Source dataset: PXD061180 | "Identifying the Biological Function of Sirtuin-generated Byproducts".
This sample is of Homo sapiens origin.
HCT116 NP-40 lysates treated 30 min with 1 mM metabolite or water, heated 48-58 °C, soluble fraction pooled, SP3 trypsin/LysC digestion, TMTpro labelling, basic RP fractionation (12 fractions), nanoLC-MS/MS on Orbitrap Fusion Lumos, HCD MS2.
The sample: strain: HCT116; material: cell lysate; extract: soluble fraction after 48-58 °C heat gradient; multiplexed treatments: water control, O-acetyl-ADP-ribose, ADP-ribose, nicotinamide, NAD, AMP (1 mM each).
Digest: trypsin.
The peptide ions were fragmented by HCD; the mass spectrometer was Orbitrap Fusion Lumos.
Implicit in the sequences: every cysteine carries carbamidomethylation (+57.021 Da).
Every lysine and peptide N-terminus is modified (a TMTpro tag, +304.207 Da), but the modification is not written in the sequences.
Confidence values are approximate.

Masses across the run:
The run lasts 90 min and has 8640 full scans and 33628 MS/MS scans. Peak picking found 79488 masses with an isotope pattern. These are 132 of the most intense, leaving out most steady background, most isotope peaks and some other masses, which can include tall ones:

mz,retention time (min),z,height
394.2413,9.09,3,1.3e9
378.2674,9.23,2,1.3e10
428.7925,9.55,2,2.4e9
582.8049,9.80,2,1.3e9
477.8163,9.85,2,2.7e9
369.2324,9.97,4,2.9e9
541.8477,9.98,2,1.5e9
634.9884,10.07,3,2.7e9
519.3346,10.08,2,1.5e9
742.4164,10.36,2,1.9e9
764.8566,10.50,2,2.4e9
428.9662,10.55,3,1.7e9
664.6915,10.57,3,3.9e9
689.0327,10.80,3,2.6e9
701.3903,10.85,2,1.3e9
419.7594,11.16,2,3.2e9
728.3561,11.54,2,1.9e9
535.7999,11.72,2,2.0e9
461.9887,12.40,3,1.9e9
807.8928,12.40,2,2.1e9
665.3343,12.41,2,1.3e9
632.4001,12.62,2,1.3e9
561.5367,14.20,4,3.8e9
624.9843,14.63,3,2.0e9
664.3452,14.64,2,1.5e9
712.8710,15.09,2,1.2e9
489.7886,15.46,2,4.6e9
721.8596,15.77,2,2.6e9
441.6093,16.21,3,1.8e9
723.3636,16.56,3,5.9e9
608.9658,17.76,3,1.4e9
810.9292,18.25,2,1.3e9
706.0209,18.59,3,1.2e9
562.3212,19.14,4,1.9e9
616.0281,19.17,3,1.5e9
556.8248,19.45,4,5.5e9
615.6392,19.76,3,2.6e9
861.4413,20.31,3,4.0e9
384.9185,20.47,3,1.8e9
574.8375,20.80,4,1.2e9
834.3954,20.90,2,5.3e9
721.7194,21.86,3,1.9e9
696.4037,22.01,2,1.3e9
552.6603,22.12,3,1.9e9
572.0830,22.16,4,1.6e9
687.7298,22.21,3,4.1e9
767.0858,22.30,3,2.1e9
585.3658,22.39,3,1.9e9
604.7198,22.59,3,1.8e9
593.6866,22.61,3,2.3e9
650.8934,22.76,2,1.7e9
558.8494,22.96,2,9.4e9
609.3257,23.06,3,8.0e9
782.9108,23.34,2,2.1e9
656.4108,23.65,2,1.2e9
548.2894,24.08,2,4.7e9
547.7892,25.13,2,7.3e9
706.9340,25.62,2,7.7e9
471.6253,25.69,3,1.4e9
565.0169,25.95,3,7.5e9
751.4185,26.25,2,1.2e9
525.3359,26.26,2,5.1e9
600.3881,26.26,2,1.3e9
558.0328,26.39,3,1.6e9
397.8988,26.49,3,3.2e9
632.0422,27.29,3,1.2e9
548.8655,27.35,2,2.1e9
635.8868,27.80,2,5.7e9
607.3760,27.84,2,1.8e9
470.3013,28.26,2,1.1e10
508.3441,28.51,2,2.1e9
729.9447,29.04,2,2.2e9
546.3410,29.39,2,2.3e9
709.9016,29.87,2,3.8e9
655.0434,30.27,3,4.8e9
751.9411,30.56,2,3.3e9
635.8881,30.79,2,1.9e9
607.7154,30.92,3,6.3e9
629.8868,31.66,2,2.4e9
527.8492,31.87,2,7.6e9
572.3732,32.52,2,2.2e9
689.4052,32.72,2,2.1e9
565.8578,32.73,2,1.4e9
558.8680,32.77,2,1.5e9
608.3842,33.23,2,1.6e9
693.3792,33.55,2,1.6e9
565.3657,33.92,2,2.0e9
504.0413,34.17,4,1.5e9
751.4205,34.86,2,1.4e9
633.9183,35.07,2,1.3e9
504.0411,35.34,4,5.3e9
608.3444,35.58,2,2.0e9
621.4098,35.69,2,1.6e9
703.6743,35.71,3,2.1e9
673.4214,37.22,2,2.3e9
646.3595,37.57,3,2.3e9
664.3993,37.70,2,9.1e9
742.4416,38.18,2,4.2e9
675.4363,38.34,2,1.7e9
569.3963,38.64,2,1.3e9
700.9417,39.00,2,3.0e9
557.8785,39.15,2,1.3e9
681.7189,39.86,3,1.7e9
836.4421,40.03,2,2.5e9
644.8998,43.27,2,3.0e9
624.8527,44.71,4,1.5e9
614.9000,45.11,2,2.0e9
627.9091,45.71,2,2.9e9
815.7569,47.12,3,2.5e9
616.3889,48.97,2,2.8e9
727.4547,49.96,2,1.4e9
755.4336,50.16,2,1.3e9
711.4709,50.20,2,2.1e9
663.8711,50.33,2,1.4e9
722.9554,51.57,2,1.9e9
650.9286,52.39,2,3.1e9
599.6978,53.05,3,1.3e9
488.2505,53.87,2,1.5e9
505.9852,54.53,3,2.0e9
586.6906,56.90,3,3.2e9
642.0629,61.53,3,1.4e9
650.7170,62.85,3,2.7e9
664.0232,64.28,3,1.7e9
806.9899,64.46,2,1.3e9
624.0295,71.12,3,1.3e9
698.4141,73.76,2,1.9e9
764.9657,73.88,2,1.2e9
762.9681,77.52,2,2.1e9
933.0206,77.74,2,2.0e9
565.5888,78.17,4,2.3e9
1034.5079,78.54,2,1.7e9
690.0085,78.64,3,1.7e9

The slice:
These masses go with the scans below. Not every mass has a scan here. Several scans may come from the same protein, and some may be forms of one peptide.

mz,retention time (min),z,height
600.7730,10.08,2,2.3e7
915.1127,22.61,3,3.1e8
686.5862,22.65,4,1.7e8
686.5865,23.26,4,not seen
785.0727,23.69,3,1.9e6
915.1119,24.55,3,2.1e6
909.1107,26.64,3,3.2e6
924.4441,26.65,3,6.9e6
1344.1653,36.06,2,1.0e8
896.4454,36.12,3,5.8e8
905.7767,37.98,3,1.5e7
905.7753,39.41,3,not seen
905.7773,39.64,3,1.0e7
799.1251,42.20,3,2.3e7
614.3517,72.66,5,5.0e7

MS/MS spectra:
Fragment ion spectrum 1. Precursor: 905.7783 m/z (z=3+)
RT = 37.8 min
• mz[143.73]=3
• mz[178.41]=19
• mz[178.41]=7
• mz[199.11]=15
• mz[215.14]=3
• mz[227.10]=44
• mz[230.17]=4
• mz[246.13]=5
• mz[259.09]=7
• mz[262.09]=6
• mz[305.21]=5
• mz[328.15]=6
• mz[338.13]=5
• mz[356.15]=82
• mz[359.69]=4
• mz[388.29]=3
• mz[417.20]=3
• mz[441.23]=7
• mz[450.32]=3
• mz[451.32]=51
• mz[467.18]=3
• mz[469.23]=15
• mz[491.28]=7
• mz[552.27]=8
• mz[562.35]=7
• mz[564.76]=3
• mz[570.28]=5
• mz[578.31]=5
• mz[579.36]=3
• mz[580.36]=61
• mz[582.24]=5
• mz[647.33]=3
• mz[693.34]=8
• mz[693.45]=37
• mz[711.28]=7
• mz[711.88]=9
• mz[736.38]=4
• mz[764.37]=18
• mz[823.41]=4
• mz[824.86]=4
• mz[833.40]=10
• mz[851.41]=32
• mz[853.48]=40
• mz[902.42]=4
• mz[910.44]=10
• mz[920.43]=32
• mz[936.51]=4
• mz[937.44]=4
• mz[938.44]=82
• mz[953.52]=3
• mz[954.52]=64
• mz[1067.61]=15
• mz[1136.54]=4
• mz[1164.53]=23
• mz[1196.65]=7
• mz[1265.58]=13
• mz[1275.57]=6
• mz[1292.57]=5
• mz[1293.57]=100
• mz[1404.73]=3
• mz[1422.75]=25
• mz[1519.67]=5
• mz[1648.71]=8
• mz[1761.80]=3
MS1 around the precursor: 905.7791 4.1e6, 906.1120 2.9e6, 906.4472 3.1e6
Top hit: GESS(fo)ASSPEEPEEITCLEK, 70%; or GESSAS(fo)SPEEPEEITCLEK, 15%
Source protein: A-kinase anchor protein 12 (AKAP12, Q02952)
Ions assigned under the best match: 451.32: y1, 580.36: y2, 693.45: y3, 853.48: y4, 954.52: y5, 1067.61: y6, 1196.65: y7, 1422.75: y9, 711.88: y9 2+, 491.28: b2, 578.31: b3, 693.34: b4, 764.37: b5, 851.41: b6, 938.44: b7, 1164.53: b9, 1293.57: b10, 1519.67: b12, 1648.71: b13, 1761.80: b14, 562.35: y2-H2O, 936.51: y5-H2O, 1404.73: y9-H2O, 833.40: b6-H2O, 920.43: b7-H2O, 1275.57: b10-H2O, 736.38: a5, 823.41: a6, 910.44: a7, 1136.54: a9, 1265.58: a10, 199.11: PE-CO internal, 215.14: IT internal, 227.10: PE internal, 259.09: EE internal, 262.09: TC internal, 338.13: PEE-H2O internal, 356.15: PEE internal, 469.23: PEEI internal, 570.28: PEEIT internal, 582.24: PEEPE internal, 711.28: PEEPEE internal, 305.21: tag ion

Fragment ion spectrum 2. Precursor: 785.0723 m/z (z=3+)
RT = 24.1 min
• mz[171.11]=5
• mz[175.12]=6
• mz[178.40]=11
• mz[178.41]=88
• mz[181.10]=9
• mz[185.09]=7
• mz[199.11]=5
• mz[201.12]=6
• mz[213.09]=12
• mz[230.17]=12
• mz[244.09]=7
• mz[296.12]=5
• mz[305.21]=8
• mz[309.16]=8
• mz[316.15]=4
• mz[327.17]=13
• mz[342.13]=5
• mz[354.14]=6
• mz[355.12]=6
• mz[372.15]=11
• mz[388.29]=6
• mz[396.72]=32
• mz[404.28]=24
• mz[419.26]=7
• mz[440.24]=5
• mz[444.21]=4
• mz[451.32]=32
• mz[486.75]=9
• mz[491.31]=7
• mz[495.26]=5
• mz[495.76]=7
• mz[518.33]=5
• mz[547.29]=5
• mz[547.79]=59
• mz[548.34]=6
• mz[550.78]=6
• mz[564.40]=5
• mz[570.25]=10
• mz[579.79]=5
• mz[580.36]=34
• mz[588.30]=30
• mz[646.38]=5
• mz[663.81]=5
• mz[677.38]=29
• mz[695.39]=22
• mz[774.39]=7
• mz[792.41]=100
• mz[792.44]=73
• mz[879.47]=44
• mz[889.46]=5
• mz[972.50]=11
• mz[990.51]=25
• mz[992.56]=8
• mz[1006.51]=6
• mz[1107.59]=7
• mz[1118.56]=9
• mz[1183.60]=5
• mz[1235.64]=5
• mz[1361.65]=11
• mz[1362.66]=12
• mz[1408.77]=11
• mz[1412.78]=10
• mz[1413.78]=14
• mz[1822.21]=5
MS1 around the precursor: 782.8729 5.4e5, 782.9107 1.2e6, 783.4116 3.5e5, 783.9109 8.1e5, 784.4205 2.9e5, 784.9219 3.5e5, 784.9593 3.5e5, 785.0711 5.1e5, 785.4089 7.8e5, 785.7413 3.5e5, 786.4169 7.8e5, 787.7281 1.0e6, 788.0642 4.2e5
Top hit: VSGEDPTQGADLSPDEK, 99%
Source protein: A-kinase anchor protein 12 (AKAP12, Q02952)
Ions assigned: 451.32: y1, 580.36: y2, 695.39: y3, 792.44: y4, 396.72: y4 2+, 879.47: y5, 440.24: y5 2+, 992.56: y6, 1107.59: y7, 1235.64: y9, 404.28: b1, 491.31: b2, 548.34: b3, 677.38: b4, 792.41: b5, 889.46: b6, 990.51: b7, 1118.56: b8, 1361.65: b11, 774.39: b5-H2O, 972.50: b7-H2O, 171.11: PT-CO internal, 181.10: PT-H2O internal, 185.09: SP internal, 199.11: PT internal, 201.12: LS internal, 213.09: DP internal, 244.09: GAD internal, 309.16: PTQ-H2O internal, 316.15: DLS internal, 327.17: PTQ internal, 342.13: EDP internal, 372.15: QGAD internal, 570.25: PTQGAD internal, 305.21: tag ion, 1362.66: b11 M+1

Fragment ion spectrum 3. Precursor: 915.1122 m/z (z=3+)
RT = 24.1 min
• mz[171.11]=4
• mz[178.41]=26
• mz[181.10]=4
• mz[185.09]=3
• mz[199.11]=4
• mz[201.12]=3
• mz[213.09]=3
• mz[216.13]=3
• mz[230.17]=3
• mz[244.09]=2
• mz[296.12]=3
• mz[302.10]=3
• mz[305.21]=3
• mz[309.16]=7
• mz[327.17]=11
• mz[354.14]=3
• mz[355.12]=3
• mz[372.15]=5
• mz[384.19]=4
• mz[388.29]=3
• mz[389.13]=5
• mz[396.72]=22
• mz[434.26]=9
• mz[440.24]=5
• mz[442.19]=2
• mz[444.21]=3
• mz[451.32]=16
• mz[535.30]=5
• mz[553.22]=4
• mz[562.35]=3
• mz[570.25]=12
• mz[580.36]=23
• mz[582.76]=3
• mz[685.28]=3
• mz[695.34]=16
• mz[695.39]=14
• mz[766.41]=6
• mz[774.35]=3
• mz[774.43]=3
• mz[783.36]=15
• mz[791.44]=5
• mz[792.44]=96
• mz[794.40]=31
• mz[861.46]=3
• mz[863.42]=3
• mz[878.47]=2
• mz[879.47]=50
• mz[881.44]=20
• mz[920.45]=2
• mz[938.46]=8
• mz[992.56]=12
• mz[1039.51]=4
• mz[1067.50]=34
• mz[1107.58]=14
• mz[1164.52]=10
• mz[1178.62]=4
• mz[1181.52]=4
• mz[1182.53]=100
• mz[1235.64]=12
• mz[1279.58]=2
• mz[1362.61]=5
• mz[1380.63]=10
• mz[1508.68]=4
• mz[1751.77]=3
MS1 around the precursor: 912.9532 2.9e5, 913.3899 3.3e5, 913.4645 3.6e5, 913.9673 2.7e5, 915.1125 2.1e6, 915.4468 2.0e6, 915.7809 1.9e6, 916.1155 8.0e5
Against scan 2, the neutral mass is about 390.12 Da heavier. Recurring here: scan 2's y3, y4, y4 2+, y5, y5 2+, y6, y7 and y9. Moved by the same mass: scan 2's b1 to 794.40 (b4 here), b2 to 881.44 (b5 here), b3 to 938.46 (b6 here), b4 to 1067.50 (b7 here), b5 to 1182.53 (b8 here).
Top hit: ETCVSGEDPTQGADLSPDEK, 99%
Source protein: A-kinase anchor protein 12 (AKAP12, Q02952)
Ions assigned: 451.32: y1, 580.36: y2, 695.39: y3, 792.44: y4, 396.72: y4 2+, 879.47: y5, 440.24: y5 2+, 992.56: y6, 1107.58: y7, 1178.62: y8, 1235.64: y9, 434.26: b1, 535.30: b2, 695.34: b3, 794.40: b4, 881.44: b5, 938.46: b6, 1067.50: b7, 1182.53: b8, 1279.58: b9, 1380.63: b10, 1508.68: b11, 1751.77: b14, 562.35: y2-H2O, 774.43: y4-H2O, 861.46: y5-H2O, 863.42: b5-H2O, 920.45: b6-H2O, 1164.52: b8-H2O, 1362.61: b10-H2O, 766.41: a4, 1039.51: a7, 171.11: PT-CO internal, 181.10: PT-H2O internal, 185.09: SP internal, 199.11: PT internal, 201.12: LS internal, 213.09: DP internal, 244.09: GAD internal, 302.10: GED internal, 309.16: PTQ-H2O internal, 327.17: PTQ internal, 372.15: QGAD internal, 384.19: PTQG internal, 389.13: SGED internal, 442.19: DPTQ internal, 570.25: PTQGAD internal, 305.21: tag ion

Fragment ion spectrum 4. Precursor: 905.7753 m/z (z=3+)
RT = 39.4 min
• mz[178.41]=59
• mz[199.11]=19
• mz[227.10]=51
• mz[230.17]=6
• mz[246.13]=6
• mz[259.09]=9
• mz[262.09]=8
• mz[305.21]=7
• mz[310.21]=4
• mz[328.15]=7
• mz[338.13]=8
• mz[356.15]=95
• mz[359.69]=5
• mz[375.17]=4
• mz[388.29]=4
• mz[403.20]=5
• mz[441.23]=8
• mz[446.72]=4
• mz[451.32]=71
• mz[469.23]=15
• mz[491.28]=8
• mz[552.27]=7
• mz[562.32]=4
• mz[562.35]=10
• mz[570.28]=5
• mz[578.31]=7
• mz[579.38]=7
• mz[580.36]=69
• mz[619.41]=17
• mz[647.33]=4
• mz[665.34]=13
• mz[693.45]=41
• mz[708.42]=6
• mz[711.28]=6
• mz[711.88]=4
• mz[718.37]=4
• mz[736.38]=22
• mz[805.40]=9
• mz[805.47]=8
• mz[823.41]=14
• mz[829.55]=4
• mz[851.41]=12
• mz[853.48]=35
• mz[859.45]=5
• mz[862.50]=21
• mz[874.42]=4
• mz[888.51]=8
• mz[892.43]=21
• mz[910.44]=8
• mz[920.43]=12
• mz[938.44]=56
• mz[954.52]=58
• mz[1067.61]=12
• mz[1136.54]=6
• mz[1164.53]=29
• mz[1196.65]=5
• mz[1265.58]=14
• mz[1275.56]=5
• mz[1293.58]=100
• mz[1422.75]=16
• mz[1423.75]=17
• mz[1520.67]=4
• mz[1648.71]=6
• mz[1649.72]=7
Top hit: GESSASS(fo)PEEPEEITCLEK, 85%
Source protein: A-kinase anchor protein 12 (AKAP12, Q02952)
Ions assigned: 451.32: y1, 580.36: y2, 693.45: y3, 853.48: y4, 954.52: y5, 1067.61: y6, 1196.65: y7, 1422.75: y9, 711.88: y9 2+, 491.28: b2, 578.31: b3, 665.34: b4, 736.38: b5, 823.41: b6, 938.44: b7, 1164.53: b9, 1293.58: b10, 1648.71: b13, 562.35: y2-H2O, 647.33: b4-H2O, 718.37: b5-H2O, 805.40: b6-H2O, 920.43: b7-H2O, 1275.56: b10-H2O, 910.44: a7, 1136.54: a9, 1265.58: a10, 199.11: PE-CO internal, 227.10: PE internal, 259.09: EE internal, 262.09: TC internal, 338.13: PEE-H2O internal, 356.15: PEE internal, 375.17: ITC internal, 469.23: PEEI internal, 570.28: PEEIT internal, 711.28: PEEPEE internal, 305.21: tag ion, 1423.75: y9 M+1, 1649.72: b13 M+1

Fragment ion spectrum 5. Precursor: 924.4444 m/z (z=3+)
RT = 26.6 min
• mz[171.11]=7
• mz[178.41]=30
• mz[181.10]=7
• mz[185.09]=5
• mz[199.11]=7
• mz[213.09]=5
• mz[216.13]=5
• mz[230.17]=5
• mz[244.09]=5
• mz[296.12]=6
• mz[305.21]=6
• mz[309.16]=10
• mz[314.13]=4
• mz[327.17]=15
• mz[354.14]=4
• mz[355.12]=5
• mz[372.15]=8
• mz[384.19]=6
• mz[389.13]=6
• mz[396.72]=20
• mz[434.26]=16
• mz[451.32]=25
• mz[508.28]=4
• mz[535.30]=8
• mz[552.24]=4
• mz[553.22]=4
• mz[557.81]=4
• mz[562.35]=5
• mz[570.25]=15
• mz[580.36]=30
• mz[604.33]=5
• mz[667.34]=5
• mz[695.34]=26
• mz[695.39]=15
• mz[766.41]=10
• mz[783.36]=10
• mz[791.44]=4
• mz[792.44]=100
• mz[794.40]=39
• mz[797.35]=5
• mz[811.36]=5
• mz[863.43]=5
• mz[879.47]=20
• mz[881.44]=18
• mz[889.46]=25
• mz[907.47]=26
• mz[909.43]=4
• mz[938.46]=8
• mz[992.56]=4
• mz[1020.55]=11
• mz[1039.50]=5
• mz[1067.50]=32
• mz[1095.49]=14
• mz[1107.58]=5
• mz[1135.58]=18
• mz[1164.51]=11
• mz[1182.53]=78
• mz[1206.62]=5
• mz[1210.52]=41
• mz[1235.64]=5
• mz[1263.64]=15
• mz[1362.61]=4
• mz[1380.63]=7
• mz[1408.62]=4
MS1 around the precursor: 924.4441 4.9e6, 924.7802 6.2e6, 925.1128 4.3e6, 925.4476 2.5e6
Against scan 3, this peptide measures about 28.00 Da heavier. The peaks in common include that scan's b7, b8, b10, y1, y2, y3, y4 and y4 2+. Moved by the same mass: scan 3's y5 to 907.47, y6 to 1020.55, y7 to 1135.58, y8 to 1206.62, y9 to 1263.64.
Top hit: ETCVSGEDPTQGADLS(fo)PDEK, 90%
Source protein: A-kinase anchor protein 12 (AKAP12, Q02952)
Ions assigned: 451.32: y1, 580.36: y2, 695.39: y3, 792.44: y4, 396.72: y4 2+, 907.47: y5, 1020.55: y6, 1135.58: y7, 1206.62: y8, 1263.64: y9, 434.26: b1, 535.30: b2, 695.34: b3, 794.40: b4, 881.44: b5, 938.46: b6, 1067.50: b7, 1182.53: b8, 1380.63: b10, 562.35: y2-H2O, 889.46: y5-H2O, 863.43: b5-H2O, 1164.51: b8-H2O, 1362.61: b10-H2O, 667.34: a3, 766.41: a4, 1039.50: a7, 171.11: PT-CO internal, 181.10: PT-H2O internal, 185.09: DP-CO internal, 199.11: PT internal, 213.09: DP internal, 244.09: GAD internal, 296.12: DPT-H2O internal, 309.16: PTQ-H2O internal, 314.13: DPT internal, 327.17: PTQ internal, 372.15: QGAD internal, 384.19: PTQG internal, 389.13: SGED internal, 570.25: PTQGAD internal, 305.21: tag ion

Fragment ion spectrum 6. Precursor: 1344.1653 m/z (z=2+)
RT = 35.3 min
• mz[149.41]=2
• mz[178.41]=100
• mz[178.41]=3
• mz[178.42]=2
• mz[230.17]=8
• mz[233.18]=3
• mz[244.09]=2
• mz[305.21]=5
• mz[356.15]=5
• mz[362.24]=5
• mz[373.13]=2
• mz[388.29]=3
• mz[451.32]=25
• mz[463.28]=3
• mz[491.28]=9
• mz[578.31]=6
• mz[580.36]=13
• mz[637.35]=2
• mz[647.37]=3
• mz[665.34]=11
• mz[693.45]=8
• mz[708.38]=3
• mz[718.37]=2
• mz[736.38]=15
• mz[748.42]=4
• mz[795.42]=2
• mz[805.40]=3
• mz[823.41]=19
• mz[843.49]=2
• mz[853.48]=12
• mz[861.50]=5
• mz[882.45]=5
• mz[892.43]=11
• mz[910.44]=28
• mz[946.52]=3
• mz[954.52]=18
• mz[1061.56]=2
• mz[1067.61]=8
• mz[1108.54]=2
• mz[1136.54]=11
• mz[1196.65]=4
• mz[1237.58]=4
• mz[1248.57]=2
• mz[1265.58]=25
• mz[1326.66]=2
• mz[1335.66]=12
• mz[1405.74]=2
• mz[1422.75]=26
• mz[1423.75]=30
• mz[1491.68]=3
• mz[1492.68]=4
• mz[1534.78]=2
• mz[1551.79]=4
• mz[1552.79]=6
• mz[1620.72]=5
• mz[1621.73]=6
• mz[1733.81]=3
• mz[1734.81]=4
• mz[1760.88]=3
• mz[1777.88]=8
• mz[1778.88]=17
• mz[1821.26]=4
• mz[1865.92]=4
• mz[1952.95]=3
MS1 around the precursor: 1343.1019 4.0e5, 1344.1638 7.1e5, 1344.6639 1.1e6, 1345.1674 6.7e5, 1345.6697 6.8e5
Against scan 4, this peptide measures about 27.99 Da lighter. Recurring here: scan 4's y1, y2, y3, y4, y5, y6, y7 and y9. Shifted by that mass: scan 4's b7 to 910.44, b9 to 1136.54, b10 to 1265.58, b13 to 1620.72.
Top hit: GESSASSPEEPEEITCLEK, 99%
Source protein: A-kinase anchor protein 12 (AKAP12, Q02952)
Ions assigned: 451.32: y1, 580.36: y2, 693.45: y3, 853.48: y4, 954.52: y5, 1067.61: y6, 1196.65: y7, 1422.75: y9, 1551.79: y10, 1777.88: y12, 362.24: b1, 491.28: b2, 578.31: b3, 665.34: b4, 736.38: b5, 823.41: b6, 910.44: b7, 1136.54: b9, 1265.58: b10, 1491.68: b12, 1620.72: b13, 1733.81: b14, 718.37: b5-H2O, 805.40: b6-H2O, 892.43: b7-H2O, 463.28: a2, 637.35: a4, 708.38: a5, 795.42: a6, 882.45: a7, 1108.54: a9, 1237.58: a10, 1335.66: parent-NH3 2+, 356.15: PEE internal, 305.21: tag ion, 1423.75: y9 M+1, 1492.68: b12 M+1, 1552.79: y10 M+1, 1621.73: b13 M+1, 1734.81: b14 M+1, 1778.88: y12 M+1

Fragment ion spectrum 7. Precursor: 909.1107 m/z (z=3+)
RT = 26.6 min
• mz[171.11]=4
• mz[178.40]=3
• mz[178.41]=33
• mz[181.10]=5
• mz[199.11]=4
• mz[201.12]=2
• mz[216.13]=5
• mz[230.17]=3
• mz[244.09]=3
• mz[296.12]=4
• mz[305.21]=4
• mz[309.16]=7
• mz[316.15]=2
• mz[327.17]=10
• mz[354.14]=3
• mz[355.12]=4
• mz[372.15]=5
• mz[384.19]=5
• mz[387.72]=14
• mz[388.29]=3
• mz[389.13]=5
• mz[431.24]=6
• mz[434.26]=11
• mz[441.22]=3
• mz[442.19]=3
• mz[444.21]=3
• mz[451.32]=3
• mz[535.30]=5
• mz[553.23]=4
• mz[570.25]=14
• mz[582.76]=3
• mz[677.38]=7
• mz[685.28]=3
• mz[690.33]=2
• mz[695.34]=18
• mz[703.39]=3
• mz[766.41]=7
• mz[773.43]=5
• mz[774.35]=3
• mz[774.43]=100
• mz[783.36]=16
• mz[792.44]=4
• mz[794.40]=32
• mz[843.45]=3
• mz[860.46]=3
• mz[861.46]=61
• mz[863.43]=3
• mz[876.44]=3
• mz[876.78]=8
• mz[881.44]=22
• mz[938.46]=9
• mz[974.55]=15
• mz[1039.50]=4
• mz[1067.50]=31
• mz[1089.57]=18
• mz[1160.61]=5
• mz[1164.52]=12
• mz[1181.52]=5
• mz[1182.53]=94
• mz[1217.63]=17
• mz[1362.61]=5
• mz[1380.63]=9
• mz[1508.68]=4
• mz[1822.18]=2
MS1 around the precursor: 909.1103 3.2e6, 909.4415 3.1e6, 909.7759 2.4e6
Compared with scan 3, this peptide measures about 18.00 Da lighter. Recurring here: that scan's b4, b5, b6, b7, b8, b10, b11 and y1. Moved by the same mass, divided by the ion's charge: that scan's y3 to 677.38, y4 to 774.43, y4 2+ to 387.72, y5 to 861.46, y5 2+ to 431.24.
Top hit: ETCVSGEDPTQGADLSPD(-h2o)EK, 60%; or ETCVSGEDPTQGADLSPDE(-h2o)K, 30%
Source protein: A-kinase anchor protein 12 (AKAP12, Q02952)
Ions assigned under the best match: 451.32: y1, 677.38: y3, 774.43: y4, 387.72: y4 2+, 861.46: y5, 431.24: y5 2+, 974.55: y6, 1089.57: y7, 1160.61: y8, 1217.63: y9, 434.26: b1, 535.30: b2, 695.34: b3, 794.40: b4, 881.44: b5, 938.46: b6, 1067.50: b7, 1182.53: b8, 1380.63: b10, 1508.68: b11, 843.45: y5-H2O, 863.43: b5-H2O, 1164.52: b8-H2O, 1362.61: b10-H2O, 766.41: a4, 1039.50: a7, 171.11: PT-CO internal, 181.10: PT-H2O internal, 199.11: PT internal, 201.12: LS internal, 244.09: GAD internal, 309.16: PTQ-H2O internal, 316.15: DLS internal, 327.17: PTQ internal, 372.15: QGAD internal, 384.19: PTQG internal, 389.13: SGED internal, 442.19: DPTQ internal, 570.25: PTQGAD internal, 305.21: tag ion

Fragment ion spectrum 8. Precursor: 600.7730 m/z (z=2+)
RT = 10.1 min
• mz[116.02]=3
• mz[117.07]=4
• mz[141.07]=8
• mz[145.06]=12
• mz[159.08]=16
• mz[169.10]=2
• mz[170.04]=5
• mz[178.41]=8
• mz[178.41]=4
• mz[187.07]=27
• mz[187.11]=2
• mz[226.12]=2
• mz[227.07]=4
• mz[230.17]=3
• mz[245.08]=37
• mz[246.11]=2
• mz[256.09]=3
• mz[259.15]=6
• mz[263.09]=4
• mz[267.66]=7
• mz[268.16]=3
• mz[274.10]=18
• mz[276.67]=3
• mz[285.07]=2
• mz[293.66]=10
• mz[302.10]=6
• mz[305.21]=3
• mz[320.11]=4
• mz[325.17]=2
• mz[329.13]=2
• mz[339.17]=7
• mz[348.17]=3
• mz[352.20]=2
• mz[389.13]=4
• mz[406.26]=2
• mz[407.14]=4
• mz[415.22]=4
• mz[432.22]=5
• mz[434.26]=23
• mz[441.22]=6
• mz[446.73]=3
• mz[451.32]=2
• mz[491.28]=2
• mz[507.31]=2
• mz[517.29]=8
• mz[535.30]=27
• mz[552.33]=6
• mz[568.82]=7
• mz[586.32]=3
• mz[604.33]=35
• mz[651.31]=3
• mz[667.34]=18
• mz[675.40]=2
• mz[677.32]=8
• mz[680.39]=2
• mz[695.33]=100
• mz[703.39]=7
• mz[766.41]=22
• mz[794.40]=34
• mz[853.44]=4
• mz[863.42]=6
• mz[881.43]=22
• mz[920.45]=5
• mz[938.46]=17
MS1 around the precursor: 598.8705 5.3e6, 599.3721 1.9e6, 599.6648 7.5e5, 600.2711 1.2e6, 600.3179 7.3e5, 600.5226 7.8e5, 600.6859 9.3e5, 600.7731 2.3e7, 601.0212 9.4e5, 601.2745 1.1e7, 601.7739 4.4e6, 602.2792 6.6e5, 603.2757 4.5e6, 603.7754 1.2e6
Relative to scan 3, the neutral mass is about 1542.78 Da lighter. Shared peaks include that scan's b1, b2, b3, b4, b5 and b6.
Top hit: ETCVSGED, 99%
Source protein: A-kinase anchor protein 12 (AKAP12, Q02952)
Ions assigned: 263.09: y2, 320.11: y3, 407.14: y4, 434.26: b1, 535.30: b2, 695.33: b3, 794.40: b4, 881.43: b5, 938.46: b6, 245.08: y2-H2O, 302.10: y3-H2O, 389.13: y4-H2O, 517.29: b2-H2O, 677.32: b3-H2O, 863.42: b5-H2O, 920.45: b6-H2O, 406.26: a1, 507.31: a2, 667.34: a3, 766.41: a4, 853.44: a5, 117.07: SG-CO internal, 145.06: SG internal, 159.08: GE-CO internal, 169.10: VS-H2O internal, 187.07: GE internal, 187.11: VS internal, 256.09: SGE-H2O internal, 274.10: SGE internal, 305.21: tag ion

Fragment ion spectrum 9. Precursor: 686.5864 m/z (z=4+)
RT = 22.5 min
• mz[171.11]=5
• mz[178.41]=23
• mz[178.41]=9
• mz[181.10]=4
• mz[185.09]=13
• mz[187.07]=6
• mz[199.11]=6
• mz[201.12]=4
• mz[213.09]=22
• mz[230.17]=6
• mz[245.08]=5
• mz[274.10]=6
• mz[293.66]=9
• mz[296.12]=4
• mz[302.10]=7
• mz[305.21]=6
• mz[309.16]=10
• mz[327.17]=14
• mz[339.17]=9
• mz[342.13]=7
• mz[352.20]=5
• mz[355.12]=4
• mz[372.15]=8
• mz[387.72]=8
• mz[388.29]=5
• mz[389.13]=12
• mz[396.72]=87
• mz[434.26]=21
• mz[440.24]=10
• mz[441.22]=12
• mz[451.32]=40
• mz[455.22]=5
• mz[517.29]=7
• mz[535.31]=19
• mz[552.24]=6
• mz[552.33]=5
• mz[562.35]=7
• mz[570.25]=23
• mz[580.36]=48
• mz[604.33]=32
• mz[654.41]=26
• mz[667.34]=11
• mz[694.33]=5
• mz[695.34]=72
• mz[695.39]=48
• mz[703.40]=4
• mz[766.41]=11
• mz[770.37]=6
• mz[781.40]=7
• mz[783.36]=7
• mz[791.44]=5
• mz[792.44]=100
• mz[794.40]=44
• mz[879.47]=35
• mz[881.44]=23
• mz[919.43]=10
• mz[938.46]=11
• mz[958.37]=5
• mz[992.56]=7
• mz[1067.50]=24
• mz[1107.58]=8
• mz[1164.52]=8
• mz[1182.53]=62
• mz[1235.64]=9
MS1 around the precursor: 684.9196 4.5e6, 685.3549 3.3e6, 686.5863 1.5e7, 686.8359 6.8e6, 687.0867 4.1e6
Same neutral mass as scan 3, at another charge, but 2 min earlier. Recurring here: scan 3's y3, y4, y4 2+, y5, y5 2+, y6, y7 and y9.
Top hit: ETCVSGEDPTQGADLSPDEK, 99%
Source protein: A-kinase anchor protein 12 (AKAP12, Q02952)
Ions assigned: 451.32: y1, 580.36: y2, 695.39: y3, 792.44: y4, 396.72: y4 2+, 879.47: y5, 440.24: y5 2+, 992.56: y6, 1107.58: y7, 1235.64: y9, 781.40: y12 2+, 434.26: b1, 535.31: b2, 695.34: b3, 794.40: b4, 881.44: b5, 938.46: b6, 1067.50: b7, 1182.53: b8, 562.35: y2-H2O, 387.72: y4-H2O 2+, 517.29: b2-H2O, 1164.52: b8-H2O, 667.34: a3, 766.41: a4, 171.11: PT-CO internal, 181.10: PT-H2O internal, 185.09: SP internal, 187.07: GE internal, 199.11: PT internal, 201.12: LS internal, 213.09: DP internal, 245.08: ED internal, 274.10: SGE internal, 302.10: GED internal, 309.16: PTQ-H2O internal, 327.17: PTQ internal, 342.13: EDP internal, 372.15: QGAD internal, 389.13: SGED internal, 455.22: PTQGA internal, 570.25: PTQGAD internal, 305.21: tag ion

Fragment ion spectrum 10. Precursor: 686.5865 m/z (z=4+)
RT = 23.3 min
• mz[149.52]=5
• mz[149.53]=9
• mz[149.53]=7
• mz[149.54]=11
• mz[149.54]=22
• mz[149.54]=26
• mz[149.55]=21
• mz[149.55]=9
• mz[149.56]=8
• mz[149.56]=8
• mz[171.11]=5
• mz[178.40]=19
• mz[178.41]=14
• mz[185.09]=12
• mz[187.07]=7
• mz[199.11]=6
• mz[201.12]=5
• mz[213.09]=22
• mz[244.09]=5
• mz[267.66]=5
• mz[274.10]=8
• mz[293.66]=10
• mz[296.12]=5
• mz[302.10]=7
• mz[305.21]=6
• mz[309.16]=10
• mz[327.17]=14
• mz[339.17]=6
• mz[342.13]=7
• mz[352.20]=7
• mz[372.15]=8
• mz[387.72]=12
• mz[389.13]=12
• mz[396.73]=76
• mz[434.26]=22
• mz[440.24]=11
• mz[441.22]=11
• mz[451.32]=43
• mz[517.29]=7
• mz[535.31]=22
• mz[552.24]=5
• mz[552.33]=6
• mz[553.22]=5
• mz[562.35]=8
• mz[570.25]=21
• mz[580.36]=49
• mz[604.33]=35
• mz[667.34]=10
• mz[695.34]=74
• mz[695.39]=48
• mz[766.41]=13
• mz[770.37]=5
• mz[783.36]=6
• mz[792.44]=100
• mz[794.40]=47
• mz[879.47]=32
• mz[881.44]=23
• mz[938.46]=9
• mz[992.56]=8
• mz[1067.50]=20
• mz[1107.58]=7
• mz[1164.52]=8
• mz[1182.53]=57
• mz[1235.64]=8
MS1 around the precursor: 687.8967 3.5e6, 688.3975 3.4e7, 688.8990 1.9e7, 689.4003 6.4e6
Same precursor as scan 9. Shared peaks include that scan's y3, y4, y4 2+, y5, y5 2+, y6, y7 and y9.
Top hit: ETCVSGEDPTQGADLSPDEK, 99%
Source protein: A-kinase anchor protein 12 (AKAP12, Q02952)
Ions assigned: 451.32: y1, 580.36: y2, 695.39: y3, 792.44: y4, 396.73: y4 2+, 879.47: y5, 440.24: y5 2+, 992.56: y6, 1107.58: y7, 1235.64: y9, 434.26: b1, 535.31: b2, 695.34: b3, 794.40: b4, 881.44: b5, 938.46: b6, 1067.50: b7, 1182.53: b8, 562.35: y2-H2O, 387.72: y4-H2O 2+, 517.29: b2-H2O, 1164.52: b8-H2O, 667.34: a3, 766.41: a4, 171.11: PT-CO internal, 185.09: SP internal, 187.07: GE internal, 199.11: PT internal, 201.12: LS internal, 213.09: DP internal, 244.09: GAD internal, 274.10: SGE internal, 302.10: GED internal, 309.16: PTQ-H2O internal, 327.17: PTQ internal, 342.13: EDP internal, 372.15: QGAD internal, 389.13: SGED internal, 570.25: PTQGAD internal, 305.21: tag ion

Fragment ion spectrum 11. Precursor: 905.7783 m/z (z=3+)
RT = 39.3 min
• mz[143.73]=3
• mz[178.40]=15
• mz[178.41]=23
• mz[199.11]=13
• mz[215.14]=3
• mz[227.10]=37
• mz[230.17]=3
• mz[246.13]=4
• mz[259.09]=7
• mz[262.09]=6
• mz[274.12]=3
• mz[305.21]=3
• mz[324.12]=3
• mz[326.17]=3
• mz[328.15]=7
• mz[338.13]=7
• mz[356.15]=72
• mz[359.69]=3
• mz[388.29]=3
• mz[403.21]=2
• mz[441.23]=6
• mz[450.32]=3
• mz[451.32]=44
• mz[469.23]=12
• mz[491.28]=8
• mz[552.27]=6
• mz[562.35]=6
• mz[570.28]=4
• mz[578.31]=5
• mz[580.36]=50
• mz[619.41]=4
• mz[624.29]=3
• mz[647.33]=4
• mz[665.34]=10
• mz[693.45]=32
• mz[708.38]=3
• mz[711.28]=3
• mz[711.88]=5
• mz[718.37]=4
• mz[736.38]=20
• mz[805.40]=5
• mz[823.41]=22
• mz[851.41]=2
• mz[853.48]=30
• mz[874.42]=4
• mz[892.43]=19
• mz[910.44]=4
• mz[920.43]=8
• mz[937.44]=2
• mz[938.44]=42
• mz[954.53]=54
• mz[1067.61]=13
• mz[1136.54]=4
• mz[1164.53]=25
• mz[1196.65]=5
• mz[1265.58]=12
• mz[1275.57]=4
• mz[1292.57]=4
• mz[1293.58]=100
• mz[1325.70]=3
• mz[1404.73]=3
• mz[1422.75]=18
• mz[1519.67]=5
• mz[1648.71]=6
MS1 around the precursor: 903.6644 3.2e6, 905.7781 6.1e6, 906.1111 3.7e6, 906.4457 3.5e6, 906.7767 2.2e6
Same precursor as scan 4 and at about the same time. Shared peaks include scan 4's y2, y3, y4, y5, y6, y7, y9 and y9 2+.
Top hit: GESSASS(fo)PEEPEEITCLEK, 90%
Source protein: A-kinase anchor protein 12 (AKAP12, Q02952)
Ions assigned: 451.32: y1, 580.36: y2, 693.45: y3, 853.48: y4, 954.53: y5, 1067.61: y6, 1196.65: y7, 1325.70: y8, 1422.75: y9, 711.88: y9 2+, 491.28: b2, 578.31: b3, 665.34: b4, 736.38: b5, 823.41: b6, 938.44: b7, 1164.53: b9, 1293.58: b10, 1519.67: b12, 1648.71: b13, 562.35: y2-H2O, 1404.73: y9-H2O, 647.33: b4-H2O, 718.37: b5-H2O, 805.40: b6-H2O, 920.43: b7-H2O, 1275.57: b10-H2O, 708.38: a5, 910.44: a7, 1136.54: a9, 1265.58: a10, 199.11: PE-CO internal, 215.14: IT internal, 227.10: PE internal, 246.13: CL-CO internal, 259.09: EE internal, 262.09: TC internal, 274.12: CL internal, 338.13: PEE-H2O internal, 356.15: PEE internal, 469.23: PEEI internal, 570.28: PEEIT internal, 711.28: PEEPEE internal, 305.21: tag ion

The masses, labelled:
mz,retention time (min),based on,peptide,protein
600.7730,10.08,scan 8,ETCVSGED,AKAP12
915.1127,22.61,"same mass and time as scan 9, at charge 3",ETCVSGEDPTQGADLSPDEK,AKAP12
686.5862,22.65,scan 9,ETCVSGEDPTQGADLSPDEK,AKAP12
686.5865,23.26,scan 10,ETCVSGEDPTQGADLSPDEK,AKAP12
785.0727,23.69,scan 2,VSGEDPTQGADLSPDEK,AKAP12
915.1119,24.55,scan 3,ETCVSGEDPTQGADLSPDEK,AKAP12
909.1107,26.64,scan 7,ETCVSGEDPTQGADLSPD(-h2o)EK (site uncertain),AKAP12
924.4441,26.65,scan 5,ETCVSGEDPTQGADLS(fo)PDEK,AKAP12
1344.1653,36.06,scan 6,GESSASSPEEPEEITCLEK,AKAP12
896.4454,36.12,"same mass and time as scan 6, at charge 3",GESSASSPEEPEEITCLEK,AKAP12
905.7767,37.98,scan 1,GESS(fo)ASSPEEPEEITCLEK (site uncertain),AKAP12
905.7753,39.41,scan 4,GESSASS(fo)PEEPEEITCLEK,AKAP12
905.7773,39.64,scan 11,GESSASS(fo)PEEPEEITCLEK,AKAP12
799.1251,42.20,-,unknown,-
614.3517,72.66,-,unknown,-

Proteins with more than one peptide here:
- Scans 1, 2, 3, 4, 5, 6, 7, 8, 9, 10 and 11: 4 peptides of A-kinase anchor protein 12 (AKAP12, Q02952). These scans cover residues 468-487 and 563-581 of its 1782 residues.